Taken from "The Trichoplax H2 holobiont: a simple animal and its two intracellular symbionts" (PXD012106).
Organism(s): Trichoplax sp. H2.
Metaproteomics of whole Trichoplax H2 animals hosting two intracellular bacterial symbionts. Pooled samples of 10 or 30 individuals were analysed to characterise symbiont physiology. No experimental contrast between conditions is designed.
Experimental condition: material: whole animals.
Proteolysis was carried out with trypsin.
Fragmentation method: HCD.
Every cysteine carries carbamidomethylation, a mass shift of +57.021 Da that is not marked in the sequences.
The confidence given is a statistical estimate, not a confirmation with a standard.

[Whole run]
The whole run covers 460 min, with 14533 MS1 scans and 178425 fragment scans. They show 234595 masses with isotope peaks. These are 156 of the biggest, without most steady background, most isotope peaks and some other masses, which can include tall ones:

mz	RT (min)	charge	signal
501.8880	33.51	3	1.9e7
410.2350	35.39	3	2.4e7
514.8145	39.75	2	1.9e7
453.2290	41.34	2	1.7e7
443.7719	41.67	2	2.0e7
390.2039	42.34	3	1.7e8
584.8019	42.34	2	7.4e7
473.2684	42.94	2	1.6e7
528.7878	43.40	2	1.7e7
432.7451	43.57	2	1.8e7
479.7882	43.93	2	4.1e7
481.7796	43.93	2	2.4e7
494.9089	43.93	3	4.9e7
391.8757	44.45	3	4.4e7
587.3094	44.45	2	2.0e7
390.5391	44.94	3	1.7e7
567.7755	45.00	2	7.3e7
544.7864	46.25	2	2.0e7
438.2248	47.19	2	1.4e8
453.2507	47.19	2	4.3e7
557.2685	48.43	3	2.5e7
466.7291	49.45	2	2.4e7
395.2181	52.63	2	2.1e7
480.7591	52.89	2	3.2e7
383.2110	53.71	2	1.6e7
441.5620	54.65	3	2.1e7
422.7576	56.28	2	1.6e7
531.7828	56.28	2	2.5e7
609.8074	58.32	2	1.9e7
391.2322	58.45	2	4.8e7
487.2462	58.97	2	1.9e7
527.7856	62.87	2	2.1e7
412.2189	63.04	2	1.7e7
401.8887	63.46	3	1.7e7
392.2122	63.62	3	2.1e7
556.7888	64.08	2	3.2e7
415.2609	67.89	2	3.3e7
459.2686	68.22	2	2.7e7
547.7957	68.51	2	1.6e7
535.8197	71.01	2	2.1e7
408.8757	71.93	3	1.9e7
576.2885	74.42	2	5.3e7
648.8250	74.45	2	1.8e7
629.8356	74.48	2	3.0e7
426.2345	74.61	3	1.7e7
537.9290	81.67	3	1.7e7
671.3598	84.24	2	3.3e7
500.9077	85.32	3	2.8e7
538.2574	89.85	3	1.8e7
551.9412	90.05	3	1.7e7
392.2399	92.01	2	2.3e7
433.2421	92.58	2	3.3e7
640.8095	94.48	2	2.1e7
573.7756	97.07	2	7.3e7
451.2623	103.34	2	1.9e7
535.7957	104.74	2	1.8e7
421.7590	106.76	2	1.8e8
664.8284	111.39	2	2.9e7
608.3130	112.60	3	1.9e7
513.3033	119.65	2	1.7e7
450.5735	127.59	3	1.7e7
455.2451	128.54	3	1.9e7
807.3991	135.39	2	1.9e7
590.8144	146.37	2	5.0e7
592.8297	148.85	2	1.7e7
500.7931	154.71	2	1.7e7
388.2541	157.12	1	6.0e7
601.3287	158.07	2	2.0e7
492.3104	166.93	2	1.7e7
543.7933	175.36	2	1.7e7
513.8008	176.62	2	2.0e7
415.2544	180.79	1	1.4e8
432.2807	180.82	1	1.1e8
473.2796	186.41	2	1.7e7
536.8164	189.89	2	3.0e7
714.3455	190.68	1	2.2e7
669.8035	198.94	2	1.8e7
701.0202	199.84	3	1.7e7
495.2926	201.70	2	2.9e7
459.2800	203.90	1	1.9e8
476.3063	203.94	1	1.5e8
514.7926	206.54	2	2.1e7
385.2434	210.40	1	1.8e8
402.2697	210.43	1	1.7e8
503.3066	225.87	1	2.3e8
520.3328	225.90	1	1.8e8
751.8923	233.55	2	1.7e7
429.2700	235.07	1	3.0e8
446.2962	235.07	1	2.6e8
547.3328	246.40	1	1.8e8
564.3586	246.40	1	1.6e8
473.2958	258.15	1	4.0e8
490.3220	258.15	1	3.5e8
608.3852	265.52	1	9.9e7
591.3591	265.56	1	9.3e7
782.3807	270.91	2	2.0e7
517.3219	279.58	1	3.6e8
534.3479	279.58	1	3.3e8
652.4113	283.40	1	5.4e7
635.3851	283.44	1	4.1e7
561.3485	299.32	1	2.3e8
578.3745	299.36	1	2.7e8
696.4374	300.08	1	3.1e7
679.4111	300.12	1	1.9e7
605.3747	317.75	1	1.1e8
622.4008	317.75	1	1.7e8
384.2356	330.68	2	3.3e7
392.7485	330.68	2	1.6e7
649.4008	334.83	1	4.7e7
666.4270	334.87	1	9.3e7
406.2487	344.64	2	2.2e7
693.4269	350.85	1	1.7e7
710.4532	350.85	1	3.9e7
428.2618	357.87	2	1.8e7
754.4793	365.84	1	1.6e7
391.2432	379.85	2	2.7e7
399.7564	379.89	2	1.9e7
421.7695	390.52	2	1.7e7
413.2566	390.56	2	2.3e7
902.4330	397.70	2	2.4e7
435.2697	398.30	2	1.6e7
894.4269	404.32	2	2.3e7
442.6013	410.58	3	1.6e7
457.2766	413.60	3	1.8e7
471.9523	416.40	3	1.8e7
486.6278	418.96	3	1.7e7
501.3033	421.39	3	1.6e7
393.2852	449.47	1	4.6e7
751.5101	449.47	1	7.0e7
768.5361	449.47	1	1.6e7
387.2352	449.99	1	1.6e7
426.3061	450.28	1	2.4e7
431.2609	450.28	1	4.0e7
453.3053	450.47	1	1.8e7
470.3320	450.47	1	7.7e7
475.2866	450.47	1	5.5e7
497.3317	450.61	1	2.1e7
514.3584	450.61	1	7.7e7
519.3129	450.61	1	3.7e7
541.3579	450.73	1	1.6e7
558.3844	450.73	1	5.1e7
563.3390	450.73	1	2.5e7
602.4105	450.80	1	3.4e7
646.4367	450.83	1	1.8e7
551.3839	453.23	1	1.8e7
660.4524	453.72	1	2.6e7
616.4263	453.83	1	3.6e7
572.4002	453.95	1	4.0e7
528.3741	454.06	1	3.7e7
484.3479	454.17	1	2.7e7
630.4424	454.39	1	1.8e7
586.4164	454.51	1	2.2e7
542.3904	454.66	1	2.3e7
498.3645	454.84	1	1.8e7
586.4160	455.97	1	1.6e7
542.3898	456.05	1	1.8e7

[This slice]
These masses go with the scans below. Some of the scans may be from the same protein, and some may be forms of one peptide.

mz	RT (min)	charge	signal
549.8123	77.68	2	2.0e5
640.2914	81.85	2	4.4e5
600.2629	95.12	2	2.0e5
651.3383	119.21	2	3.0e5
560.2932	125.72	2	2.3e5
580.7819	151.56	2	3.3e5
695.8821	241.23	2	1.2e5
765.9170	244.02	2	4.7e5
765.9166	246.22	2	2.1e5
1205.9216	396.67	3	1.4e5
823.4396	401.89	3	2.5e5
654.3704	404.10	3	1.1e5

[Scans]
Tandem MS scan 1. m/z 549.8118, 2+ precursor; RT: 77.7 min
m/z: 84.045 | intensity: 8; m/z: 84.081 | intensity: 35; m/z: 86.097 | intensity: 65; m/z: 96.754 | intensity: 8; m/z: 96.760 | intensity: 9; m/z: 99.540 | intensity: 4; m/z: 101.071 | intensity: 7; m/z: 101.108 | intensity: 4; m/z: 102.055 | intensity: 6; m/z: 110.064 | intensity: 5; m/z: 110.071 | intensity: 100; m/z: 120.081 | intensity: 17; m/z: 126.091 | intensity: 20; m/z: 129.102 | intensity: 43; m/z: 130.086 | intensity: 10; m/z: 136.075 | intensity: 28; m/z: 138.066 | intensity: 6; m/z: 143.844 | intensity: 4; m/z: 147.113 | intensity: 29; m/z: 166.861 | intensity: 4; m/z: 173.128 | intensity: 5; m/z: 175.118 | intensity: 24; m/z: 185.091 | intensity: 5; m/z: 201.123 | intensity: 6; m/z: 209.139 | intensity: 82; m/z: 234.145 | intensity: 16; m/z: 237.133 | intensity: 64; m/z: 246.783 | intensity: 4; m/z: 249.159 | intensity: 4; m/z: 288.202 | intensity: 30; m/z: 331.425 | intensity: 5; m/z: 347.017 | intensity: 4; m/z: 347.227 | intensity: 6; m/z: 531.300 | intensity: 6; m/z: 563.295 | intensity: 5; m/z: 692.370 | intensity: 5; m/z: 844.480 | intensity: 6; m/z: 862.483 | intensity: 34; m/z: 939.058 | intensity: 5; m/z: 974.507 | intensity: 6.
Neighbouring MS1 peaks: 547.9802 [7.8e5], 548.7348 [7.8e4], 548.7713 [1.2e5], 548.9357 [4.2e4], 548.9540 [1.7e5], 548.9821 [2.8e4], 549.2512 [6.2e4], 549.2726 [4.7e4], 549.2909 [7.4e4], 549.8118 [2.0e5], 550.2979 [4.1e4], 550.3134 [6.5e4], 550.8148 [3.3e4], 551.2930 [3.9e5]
Assignments: 84.045 -> Imm-E-H2O, 84.081 -> Imm-K-NH3, 86.097 -> Imm-L/I, 101.108 -> Imm-K, 102.055 -> Imm-E, 110.071 -> Imm-H, 129.102 -> y1-H2O, 130.086 -> y1-NH3, 147.113 -> y1, 173.128 -> internal-VT-CO, 201.123 -> internal-VT, 209.139 -> a2, 234.145 -> y2, 237.133 -> b2, 347.227 -> y3, 563.295 -> y5, 844.480 -> y8-H2O, 862.483 -> y8
Sequence: HVTVVSELSK
Estimated confidence: 99%
From: Vacuolar protein sorting-associated protein 45 (TRIADDRAFT_22566, B3RRU0, Trichoplax adhaerens)

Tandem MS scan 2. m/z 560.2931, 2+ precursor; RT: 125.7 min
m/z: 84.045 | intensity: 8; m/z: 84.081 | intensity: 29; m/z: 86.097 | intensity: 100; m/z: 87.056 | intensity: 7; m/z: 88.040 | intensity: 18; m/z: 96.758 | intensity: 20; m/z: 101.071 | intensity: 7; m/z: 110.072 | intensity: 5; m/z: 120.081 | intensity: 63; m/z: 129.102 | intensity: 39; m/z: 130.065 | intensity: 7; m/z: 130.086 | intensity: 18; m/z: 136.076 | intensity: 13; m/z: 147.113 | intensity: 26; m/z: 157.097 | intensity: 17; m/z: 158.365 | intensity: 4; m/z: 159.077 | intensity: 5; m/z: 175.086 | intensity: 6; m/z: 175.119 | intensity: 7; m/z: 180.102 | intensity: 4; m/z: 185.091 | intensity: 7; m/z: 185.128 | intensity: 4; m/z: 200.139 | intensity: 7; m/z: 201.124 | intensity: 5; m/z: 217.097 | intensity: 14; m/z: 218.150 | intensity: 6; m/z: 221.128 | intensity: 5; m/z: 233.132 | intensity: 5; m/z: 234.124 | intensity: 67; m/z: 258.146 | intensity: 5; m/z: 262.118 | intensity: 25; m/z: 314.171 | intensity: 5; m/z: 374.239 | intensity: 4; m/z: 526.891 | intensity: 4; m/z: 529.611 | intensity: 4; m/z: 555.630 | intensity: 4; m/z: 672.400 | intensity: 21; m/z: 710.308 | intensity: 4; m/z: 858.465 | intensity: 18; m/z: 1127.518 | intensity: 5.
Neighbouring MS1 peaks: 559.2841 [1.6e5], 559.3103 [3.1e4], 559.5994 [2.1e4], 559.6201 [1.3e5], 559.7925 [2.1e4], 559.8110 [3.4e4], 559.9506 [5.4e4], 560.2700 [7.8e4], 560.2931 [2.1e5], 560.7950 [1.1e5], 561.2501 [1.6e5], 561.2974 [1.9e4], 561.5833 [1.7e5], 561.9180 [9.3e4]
Assignments: 84.045 -> Imm-E-H2O, 84.081 -> Imm-K-NH3, 86.097 -> Imm-L/I, 87.056 -> a1, 101.071 -> Imm-Q, 120.081 -> Imm-F, 129.102 -> y1-H2O, 130.086 -> y1-NH3, 147.113 -> y1, 234.124 -> a2, 262.118 -> b2, 374.239 -> y3, 672.400 -> y6, 858.465 -> y8
Sequence: NFGEIGQNIK
Estimated confidence: 90%
From: Vacuolar protein sorting-associated protein 45 (TRIADDRAFT_22566, B3RRU0, Trichoplax adhaerens)

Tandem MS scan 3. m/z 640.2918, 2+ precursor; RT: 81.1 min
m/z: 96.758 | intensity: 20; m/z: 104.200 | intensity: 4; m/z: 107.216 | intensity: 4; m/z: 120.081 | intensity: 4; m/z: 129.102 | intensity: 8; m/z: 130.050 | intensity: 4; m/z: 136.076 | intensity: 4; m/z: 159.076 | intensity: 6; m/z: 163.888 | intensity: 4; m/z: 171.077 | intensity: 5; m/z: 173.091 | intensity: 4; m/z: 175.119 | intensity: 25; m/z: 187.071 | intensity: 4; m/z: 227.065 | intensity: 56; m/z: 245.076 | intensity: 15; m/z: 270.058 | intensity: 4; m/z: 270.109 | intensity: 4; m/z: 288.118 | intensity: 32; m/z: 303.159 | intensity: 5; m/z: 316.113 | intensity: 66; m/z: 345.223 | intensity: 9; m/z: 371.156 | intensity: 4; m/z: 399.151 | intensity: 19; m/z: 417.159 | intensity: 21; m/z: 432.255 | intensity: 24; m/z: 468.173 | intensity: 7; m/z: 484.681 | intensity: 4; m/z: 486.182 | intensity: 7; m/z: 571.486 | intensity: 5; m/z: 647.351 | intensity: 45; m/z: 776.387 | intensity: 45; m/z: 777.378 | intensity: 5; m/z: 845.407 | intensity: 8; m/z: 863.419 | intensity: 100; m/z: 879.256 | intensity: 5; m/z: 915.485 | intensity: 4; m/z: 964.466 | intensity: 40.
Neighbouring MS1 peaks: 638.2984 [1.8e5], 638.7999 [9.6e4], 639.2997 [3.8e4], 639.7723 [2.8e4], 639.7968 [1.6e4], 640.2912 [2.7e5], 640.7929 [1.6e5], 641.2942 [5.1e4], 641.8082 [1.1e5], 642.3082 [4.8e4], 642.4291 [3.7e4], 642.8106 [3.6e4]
Assignments: 130.050 -> b1, 159.076 -> internal-DA-CO, 173.091 -> internal-AT, 175.119 -> y1, 187.071 -> internal-DA, 227.065 -> b2-H2O, 245.076 -> b2, 288.118 -> a3, 316.113 -> b3, 345.223 -> y3, 399.151 -> b4-H2O, 417.159 -> b4, 432.255 -> y4, 486.182 -> b5-H2O, 647.351 -> y6, 776.387 -> y7, 845.407 -> y8-H2O, 863.419 -> y8, 964.466 -> y9
Sequence: (ac)-SDATSESQSGLR
Estimated confidence: 99%
From: Cystathionine beta-synthase (TRIADDRAFT_30632, B3S7J1, Trichoplax adhaerens)

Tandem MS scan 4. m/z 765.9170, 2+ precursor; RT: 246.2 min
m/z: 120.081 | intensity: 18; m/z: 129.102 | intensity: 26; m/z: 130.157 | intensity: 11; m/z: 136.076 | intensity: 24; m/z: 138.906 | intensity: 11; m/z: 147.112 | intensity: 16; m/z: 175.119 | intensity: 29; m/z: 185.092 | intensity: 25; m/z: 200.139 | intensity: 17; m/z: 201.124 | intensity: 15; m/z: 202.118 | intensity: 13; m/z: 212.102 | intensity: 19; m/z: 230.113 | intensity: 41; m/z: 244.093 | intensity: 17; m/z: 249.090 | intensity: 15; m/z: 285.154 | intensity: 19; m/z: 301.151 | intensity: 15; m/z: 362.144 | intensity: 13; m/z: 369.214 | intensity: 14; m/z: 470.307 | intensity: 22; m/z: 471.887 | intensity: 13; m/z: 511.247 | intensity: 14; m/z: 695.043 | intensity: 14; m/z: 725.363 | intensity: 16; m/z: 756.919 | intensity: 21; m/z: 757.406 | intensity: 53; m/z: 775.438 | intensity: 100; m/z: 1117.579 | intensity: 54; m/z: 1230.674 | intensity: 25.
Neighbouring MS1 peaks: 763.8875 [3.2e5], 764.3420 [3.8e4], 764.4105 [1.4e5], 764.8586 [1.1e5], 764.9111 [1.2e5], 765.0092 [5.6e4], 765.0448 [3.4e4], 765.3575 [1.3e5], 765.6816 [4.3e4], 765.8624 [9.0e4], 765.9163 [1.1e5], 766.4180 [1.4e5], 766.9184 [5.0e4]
Assignments: 120.081 -> Imm-F, 175.119 -> y1, 202.118 -> a2, 212.102 -> b2-H2O, 230.113 -> b2, 285.154 -> internal-NIG, 301.151 -> b3, 470.307 -> y4, 511.247 -> b5-H2O, 756.919 -> p-H2O++, 757.406 -> p-NH3++, 775.438 -> y7, 1117.579 -> y10, 1230.674 -> y11
Sequence: QTALDNIGFTPVVR
Estimated confidence: 90%
From: Cystathionine beta-synthase (TRIADDRAFT_30632, B3S7J1, Trichoplax adhaerens)

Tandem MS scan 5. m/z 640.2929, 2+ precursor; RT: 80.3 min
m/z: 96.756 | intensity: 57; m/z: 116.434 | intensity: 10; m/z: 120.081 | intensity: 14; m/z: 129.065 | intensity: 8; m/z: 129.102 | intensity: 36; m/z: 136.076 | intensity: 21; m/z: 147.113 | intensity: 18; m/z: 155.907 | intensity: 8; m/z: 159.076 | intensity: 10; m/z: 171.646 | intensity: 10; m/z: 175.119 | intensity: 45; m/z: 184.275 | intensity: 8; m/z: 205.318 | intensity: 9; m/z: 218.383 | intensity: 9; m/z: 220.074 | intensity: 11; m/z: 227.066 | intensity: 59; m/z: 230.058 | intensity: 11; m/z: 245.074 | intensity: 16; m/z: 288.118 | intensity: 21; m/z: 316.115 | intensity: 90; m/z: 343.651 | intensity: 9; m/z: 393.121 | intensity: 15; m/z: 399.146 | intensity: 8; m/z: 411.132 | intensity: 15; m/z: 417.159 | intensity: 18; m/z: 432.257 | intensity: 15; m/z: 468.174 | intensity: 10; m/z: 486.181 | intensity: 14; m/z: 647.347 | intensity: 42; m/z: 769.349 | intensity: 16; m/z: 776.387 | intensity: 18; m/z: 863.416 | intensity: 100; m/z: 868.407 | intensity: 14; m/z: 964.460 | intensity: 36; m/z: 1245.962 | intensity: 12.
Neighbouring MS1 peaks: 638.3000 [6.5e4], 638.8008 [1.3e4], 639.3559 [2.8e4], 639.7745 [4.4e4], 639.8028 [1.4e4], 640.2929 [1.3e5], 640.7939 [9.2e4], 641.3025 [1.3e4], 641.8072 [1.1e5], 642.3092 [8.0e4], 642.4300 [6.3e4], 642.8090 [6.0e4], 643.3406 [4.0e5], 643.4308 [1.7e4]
Same precursor as scan 3. Shared peaks include scan 3's b3, b4, y1, y4, y6, y7, y8 and y9.
Assignments: 175.119 -> y1, 227.066 -> b2-H2O, 245.074 -> b2, 288.118 -> a3, 316.115 -> b3, 399.146 -> b4-H2O, 417.159 -> b4, 432.257 -> y4, 486.181 -> b5-H2O, 647.347 -> y6, 776.387 -> y7, 863.416 -> y8, 964.460 -> y9
Sequence: (ac)-SDATSESQSGLR
Estimated confidence: 99%
From: Cystathionine beta-synthase (TRIADDRAFT_30632, B3S7J1, Trichoplax adhaerens)

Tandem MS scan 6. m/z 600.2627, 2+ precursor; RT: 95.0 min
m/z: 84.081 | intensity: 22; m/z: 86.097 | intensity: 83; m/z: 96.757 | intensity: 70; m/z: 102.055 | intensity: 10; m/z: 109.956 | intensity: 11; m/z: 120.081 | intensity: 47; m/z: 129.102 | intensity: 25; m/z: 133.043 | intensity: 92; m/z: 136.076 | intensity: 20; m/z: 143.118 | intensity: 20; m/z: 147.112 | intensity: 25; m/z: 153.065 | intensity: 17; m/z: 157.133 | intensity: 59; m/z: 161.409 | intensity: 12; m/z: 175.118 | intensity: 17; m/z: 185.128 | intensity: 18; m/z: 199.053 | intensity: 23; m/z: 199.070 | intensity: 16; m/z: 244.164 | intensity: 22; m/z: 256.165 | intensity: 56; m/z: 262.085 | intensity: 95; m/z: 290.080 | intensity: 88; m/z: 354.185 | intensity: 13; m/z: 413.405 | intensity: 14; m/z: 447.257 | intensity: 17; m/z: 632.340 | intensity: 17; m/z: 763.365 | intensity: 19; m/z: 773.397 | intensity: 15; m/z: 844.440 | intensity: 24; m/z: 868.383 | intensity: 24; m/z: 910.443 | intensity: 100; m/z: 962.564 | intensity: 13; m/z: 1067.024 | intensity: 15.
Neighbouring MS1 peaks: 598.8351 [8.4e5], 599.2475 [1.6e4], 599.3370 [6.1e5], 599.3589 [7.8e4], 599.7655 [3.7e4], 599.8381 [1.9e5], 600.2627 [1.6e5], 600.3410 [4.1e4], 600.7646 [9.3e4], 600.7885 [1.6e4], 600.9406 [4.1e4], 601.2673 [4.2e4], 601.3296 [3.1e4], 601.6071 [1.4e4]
Assignments: 84.081 -> Imm-K-NH3, 102.055 -> Imm-E, 120.081 -> Imm-F, 129.102 -> y1-H2O, 133.043 -> a1, 147.112 -> y1, 262.085 -> a2, 290.080 -> b2, 447.257 -> y5, 632.340 -> y7, 763.365 -> y8, 910.443 -> y9
Sequence: CEFMNAGGSVK
Estimated confidence: 99%
From: Cystathionine beta-synthase (TRIADDRAFT_30632, B3S7J1, Trichoplax adhaerens)

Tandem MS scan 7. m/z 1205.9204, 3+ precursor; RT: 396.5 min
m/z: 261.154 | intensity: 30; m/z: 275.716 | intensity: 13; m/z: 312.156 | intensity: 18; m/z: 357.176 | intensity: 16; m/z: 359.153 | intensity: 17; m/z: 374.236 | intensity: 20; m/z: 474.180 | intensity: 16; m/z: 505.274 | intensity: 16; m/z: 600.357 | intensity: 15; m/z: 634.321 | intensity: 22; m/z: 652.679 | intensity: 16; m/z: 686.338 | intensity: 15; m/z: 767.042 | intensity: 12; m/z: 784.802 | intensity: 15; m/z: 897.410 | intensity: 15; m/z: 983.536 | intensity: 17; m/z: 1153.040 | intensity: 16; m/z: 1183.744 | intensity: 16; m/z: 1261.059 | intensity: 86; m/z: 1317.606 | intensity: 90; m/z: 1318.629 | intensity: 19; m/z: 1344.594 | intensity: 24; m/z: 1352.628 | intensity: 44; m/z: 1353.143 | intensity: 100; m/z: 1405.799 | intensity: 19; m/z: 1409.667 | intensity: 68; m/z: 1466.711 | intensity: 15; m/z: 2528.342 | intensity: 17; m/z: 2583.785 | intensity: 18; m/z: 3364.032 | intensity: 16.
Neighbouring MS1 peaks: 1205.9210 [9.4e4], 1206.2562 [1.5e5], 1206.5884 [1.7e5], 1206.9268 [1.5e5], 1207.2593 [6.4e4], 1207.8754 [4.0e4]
Assignments: 261.154 -> y2, 357.176 -> internal-QDL, 359.153 -> internal-TEQ, 374.236 -> y3, 474.180 -> internal-TEQD, 505.274 -> y4, 634.321 -> y5, 686.338 -> b6, 983.536 -> b9, 1352.628 -> y24++
Sequence: IVTEQDLLALSEVEQEISCQTSHSNAVEMINK
Estimated confidence: 60%
Other contenders: none of these [40%]
From: Vacuolar protein sorting-associated protein 45 (TRIADDRAFT_22566, B3RRU0, Trichoplax adhaerens), if the peptide is right

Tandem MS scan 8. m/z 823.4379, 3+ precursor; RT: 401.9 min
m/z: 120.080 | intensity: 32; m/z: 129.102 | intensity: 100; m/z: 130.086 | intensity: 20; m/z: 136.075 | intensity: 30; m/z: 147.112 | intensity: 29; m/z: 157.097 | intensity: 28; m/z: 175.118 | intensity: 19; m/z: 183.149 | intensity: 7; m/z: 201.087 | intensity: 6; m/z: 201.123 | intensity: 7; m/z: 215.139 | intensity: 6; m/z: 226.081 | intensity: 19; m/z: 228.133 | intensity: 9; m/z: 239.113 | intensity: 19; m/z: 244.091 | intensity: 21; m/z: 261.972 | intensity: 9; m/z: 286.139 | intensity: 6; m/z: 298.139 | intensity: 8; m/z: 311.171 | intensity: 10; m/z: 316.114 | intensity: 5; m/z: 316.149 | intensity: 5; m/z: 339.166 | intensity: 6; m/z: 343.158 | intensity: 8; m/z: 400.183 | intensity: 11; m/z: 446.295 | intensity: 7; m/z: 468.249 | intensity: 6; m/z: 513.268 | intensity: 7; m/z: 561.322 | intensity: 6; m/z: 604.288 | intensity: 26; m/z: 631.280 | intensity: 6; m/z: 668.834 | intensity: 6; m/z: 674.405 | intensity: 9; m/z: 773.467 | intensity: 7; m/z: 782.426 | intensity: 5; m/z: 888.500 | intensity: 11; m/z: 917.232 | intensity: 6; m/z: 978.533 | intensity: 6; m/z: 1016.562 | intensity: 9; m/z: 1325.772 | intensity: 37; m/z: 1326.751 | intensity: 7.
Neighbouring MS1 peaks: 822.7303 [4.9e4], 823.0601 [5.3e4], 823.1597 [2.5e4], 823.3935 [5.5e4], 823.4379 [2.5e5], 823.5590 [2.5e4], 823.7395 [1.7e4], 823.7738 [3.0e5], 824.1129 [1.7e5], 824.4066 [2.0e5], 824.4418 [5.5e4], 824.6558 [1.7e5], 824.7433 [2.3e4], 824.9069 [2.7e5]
Assignments: 129.102 -> a2, 130.086 -> y1-NH3, 136.075 -> Imm-Y, 147.112 -> y1, 157.097 -> b2, 201.123 -> internal-SL, 215.139 -> y4-NH3++, 226.081 -> internal-EN-H2O, 228.133 -> internal-NI, 239.113 -> internal-HT, 244.091 -> internal-EN, 286.139 -> b3, 298.139 -> internal-LDS-H2O, 316.149 -> internal-LDS, 343.158 -> internal-VEN, 400.183 -> b4, 446.295 -> y4, 513.268 -> b5, 561.322 -> y5, 668.834 -> b12-NH3++, 674.405 -> y6, 773.467 -> y7, 782.426 -> y14++, 888.500 -> y8, 978.533 -> y17++, 1016.562 -> y9, 1325.772 -> y12
Sequence: GVENIYTQHTPLVQDVLDSLVK
Estimated confidence: 99%
From: Vacuolar protein sorting-associated protein 45 (TRIADDRAFT_22566, B3RRU0, Trichoplax adhaerens)

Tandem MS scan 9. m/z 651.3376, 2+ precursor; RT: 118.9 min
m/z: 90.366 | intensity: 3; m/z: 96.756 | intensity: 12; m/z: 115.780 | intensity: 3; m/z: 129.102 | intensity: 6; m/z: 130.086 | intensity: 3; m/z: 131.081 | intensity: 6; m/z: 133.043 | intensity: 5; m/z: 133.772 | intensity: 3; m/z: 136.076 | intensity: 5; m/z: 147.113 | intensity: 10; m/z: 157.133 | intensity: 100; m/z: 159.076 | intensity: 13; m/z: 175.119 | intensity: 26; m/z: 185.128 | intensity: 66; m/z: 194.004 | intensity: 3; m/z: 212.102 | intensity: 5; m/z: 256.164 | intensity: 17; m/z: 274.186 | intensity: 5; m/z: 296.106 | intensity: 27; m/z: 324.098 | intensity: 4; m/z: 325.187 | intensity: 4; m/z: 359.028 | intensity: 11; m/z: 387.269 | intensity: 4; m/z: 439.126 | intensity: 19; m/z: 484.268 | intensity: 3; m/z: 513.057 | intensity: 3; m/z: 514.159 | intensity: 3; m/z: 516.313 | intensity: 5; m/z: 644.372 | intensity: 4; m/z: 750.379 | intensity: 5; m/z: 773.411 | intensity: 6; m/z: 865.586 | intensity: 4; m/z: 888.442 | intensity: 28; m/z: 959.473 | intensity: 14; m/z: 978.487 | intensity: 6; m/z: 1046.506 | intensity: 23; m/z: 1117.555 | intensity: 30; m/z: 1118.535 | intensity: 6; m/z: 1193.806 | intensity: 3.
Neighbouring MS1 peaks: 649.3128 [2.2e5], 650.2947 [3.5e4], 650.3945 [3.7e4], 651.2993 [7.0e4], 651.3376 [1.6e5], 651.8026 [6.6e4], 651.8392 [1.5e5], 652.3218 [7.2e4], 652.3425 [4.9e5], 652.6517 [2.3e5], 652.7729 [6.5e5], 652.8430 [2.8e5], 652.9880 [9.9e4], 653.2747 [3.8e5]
Assignments: 131.081 -> internal-AS-CO, 157.133 -> a2, 159.076 -> internal-AS, 175.119 -> y1, 185.128 -> b2, 256.164 -> b3, 274.186 -> y2, 325.187 -> b4-H2O, 387.269 -> y3, 516.313 -> y4, 644.372 -> y5, 773.411 -> y6, 888.442 -> y7, 959.473 -> y8, 1046.506 -> y9, 1117.555 -> y10
Sequence: AIASADEQELVR
Estimated confidence: 99%
From: Vacuolar protein sorting-associated protein 45 (TRIADDRAFT_22566, B3RRU0, Trichoplax adhaerens)

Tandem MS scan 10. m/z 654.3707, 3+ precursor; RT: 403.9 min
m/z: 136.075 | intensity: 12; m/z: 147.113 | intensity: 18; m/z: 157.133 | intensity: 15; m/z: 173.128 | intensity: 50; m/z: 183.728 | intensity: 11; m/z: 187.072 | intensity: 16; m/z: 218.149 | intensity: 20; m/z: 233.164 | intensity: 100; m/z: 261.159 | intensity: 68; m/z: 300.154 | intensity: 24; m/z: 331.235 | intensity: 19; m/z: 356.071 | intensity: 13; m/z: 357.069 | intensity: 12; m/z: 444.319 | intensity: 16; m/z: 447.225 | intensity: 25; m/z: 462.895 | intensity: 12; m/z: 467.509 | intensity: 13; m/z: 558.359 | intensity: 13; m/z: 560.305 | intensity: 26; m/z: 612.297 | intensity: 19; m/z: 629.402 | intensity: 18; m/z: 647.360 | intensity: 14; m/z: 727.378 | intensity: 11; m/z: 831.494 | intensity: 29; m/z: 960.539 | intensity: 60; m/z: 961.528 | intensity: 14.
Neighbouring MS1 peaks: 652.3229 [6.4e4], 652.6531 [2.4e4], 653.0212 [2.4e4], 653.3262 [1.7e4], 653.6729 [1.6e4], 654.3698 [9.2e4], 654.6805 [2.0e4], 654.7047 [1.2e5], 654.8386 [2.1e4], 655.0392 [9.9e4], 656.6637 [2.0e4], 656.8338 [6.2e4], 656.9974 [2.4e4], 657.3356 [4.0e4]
Assignments: 147.113 -> y1, 187.072 -> internal-DA, 218.149 -> y2, 233.164 -> a2, 261.159 -> b2, 300.154 -> internal-IDA, 331.235 -> y3, 444.319 -> y4, 447.225 -> internal-FIDA, 558.359 -> y5, 560.305 -> b5, 629.402 -> y6, 831.494 -> y8, 960.539 -> y9
Sequence: IFIDALQSIETTANILAK
Estimated confidence: 99%
From: Death domain-containing protein (TRIADDRAFT_58059, B3S2K6, Trichoplax adhaerens)

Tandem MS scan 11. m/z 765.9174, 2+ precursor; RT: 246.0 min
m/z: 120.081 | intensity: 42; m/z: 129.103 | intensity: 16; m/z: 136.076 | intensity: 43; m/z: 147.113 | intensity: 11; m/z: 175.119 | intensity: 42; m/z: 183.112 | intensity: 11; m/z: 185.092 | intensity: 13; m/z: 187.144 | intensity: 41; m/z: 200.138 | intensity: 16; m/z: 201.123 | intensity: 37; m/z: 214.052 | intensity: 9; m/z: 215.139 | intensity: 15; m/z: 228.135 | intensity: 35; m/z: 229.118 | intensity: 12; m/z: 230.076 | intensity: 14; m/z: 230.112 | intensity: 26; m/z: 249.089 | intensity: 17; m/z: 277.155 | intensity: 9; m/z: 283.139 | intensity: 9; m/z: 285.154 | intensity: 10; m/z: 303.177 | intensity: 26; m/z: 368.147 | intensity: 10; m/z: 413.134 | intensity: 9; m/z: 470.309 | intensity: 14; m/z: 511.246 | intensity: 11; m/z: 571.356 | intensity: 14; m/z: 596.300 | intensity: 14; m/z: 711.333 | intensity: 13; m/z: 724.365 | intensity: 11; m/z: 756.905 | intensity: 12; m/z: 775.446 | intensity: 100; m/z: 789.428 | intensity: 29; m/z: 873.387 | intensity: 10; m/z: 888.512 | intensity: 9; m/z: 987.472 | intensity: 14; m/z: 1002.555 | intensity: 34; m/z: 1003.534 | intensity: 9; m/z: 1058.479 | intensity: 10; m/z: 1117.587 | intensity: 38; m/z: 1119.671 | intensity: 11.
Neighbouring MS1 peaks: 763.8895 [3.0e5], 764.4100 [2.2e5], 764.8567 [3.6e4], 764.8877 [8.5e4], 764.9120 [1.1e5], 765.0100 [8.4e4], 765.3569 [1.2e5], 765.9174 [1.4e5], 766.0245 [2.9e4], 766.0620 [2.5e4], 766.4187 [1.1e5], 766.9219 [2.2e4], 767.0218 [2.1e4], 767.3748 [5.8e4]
Same precursor as scan 4 and at about the same time. The peaks in common include that scan's b2, y1, y4 and y7.
Assignments: 120.081 -> Imm-F, 175.119 -> y1, 200.138 -> internal-NI-CO, 201.123 -> internal-LD-CO, 228.135 -> internal-NI, 229.118 -> internal-LD, 230.076 -> internal-DN, 230.112 -> b2, 283.139 -> b3-H2O, 285.154 -> internal-NIG, 470.309 -> y4, 511.246 -> b5-H2O, 571.356 -> y5, 756.905 -> p-H2O++, 775.446 -> y7
Sequence: QTALDNIGFTPVVR
Estimated confidence: 99%
From: Cystathionine beta-synthase (TRIADDRAFT_30632, B3S7J1, Trichoplax adhaerens)

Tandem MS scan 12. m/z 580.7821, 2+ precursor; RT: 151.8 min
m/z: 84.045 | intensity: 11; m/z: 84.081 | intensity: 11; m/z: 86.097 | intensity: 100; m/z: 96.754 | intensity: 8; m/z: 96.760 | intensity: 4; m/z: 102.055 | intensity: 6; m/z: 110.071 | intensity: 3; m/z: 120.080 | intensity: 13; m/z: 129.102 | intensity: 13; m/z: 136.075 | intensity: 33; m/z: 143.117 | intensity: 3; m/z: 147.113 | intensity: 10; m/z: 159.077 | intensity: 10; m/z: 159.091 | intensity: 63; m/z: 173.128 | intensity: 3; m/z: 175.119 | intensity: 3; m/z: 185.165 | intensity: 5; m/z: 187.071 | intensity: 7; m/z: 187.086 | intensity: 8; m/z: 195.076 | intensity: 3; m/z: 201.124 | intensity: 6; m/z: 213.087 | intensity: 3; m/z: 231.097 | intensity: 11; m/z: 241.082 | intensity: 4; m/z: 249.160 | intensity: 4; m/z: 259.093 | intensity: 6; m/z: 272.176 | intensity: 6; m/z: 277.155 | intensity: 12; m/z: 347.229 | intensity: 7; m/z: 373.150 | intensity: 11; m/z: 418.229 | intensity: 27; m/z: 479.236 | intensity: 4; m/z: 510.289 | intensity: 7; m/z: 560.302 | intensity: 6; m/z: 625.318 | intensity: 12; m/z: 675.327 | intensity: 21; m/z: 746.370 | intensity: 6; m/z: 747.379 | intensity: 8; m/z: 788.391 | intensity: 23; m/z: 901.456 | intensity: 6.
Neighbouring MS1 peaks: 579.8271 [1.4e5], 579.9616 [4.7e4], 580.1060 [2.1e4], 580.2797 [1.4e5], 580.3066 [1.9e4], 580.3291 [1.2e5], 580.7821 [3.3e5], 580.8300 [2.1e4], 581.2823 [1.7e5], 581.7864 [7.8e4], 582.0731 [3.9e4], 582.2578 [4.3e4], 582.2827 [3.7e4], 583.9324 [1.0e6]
Assignments: 84.081 -> Imm-K-NH3, 86.097 -> Imm-L/I, 129.102 -> y1-H2O, 147.113 -> y1, 159.077 -> a2, 159.091 -> Imm-W, 187.071 -> b2, 373.150 -> b3, 418.229 -> y4, 479.236 -> y9-NH3++, 560.302 -> y6, 675.327 -> y7
Sequence: DAWLDAAPSSK
Estimated confidence: 95%
From: Death domain-containing protein (TRIADDRAFT_58059, B3S2K6, Trichoplax adhaerens)

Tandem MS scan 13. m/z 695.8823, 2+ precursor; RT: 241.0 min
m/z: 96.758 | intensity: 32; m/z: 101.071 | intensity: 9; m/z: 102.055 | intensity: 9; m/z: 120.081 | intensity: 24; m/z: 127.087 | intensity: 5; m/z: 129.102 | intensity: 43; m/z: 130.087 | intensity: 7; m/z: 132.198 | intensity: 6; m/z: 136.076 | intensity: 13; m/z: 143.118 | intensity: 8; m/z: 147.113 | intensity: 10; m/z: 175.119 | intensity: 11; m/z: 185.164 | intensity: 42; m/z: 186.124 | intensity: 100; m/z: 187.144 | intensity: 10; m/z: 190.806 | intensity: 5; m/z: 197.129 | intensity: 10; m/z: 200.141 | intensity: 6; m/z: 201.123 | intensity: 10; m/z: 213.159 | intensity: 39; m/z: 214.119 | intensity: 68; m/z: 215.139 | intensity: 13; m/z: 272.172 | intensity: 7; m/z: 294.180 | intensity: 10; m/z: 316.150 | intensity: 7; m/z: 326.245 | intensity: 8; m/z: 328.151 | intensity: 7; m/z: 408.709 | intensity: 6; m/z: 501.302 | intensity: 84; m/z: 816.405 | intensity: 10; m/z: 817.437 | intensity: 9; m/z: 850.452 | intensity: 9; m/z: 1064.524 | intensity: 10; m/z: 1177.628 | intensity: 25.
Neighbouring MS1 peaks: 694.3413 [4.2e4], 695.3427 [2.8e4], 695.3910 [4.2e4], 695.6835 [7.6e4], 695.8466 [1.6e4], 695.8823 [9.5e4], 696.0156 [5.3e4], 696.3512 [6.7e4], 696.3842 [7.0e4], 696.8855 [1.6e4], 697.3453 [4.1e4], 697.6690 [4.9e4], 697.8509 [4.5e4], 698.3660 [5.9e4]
Assignments: 129.102 -> y1-H2O, 130.087 -> y1-NH3, 136.076 -> Imm-Y, 147.113 -> y1, 186.124 -> a2, 197.129 -> internal-VP, 201.123 -> internal-LS, 214.119 -> b2, 316.150 -> internal-DLS, 501.302 -> y5, 850.452 -> y8, 1177.628 -> y11
Sequence: NVVDLSYVPGISK
Estimated confidence: 90%
From: Vacuolar protein sorting-associated protein 45 (TRIADDRAFT_22566, B3RRU0, Trichoplax adhaerens)

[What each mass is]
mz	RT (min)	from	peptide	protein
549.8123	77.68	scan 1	HVTVVSELSK	Vacuolar protein sorting-associated protein 45 (B3RRU0)
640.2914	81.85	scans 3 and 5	(ac)-SDATSESQSGLR	Cystathionine beta-synthase (B3S7J1)
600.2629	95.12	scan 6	CEFMNAGGSVK	Cystathionine beta-synthase (B3S7J1)
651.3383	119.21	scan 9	AIASADEQELVR	Vacuolar protein sorting-associated protein 45 (B3RRU0)
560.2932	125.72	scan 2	NFGEIGQNIK	Vacuolar protein sorting-associated protein 45 (B3RRU0)
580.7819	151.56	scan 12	DAWLDAAPSSK	Death domain-containing protein (B3S2K6)
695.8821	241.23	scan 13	NVVDLSYVPGISK	Vacuolar protein sorting-associated protein 45 (B3RRU0)
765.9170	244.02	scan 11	QTALDNIGFTPVVR	Cystathionine beta-synthase (B3S7J1)
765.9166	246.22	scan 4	QTALDNIGFTPVVR	Cystathionine beta-synthase (B3S7J1)
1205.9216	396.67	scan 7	IVTEQDLLALSEVEQEISCQTSHSNAVEMINK (uncertain)	Vacuolar protein sorting-associated protein 45 (B3RRU0), if the peptide is right
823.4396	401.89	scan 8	GVENIYTQHTPLVQDVLDSLVK	Vacuolar protein sorting-associated protein 45 (B3RRU0)
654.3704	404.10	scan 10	IFIDALQSIETTANILAK	Death domain-containing protein (B3S2K6)

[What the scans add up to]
- Scans 1, 2, 8, 9 and 13: 5 peptides of Vacuolar protein sorting-associated protein 45 (TRIADDRAFT_22566, B3RRU0, Trichoplax adhaerens). These scans cover residues 109-120, 245-257, 279-288, 330-339 and 457-478 of its 548 residues. Scan 7 may belong here too.
- Scans 3, 4, 5, 6 and 11: 3 peptides of Cystathionine beta-synthase (TRIADDRAFT_30632, B3S7J1, Trichoplax adhaerens). These scans cover residues 2-13, 47-60 and 78-88 of its 522 residues.
- Scans 10 and 12: 2 peptides of Death domain-containing protein (TRIADDRAFT_58059, B3S2K6, Trichoplax adhaerens). These scans cover residues 71-88 and 174-184 of its 209 residues.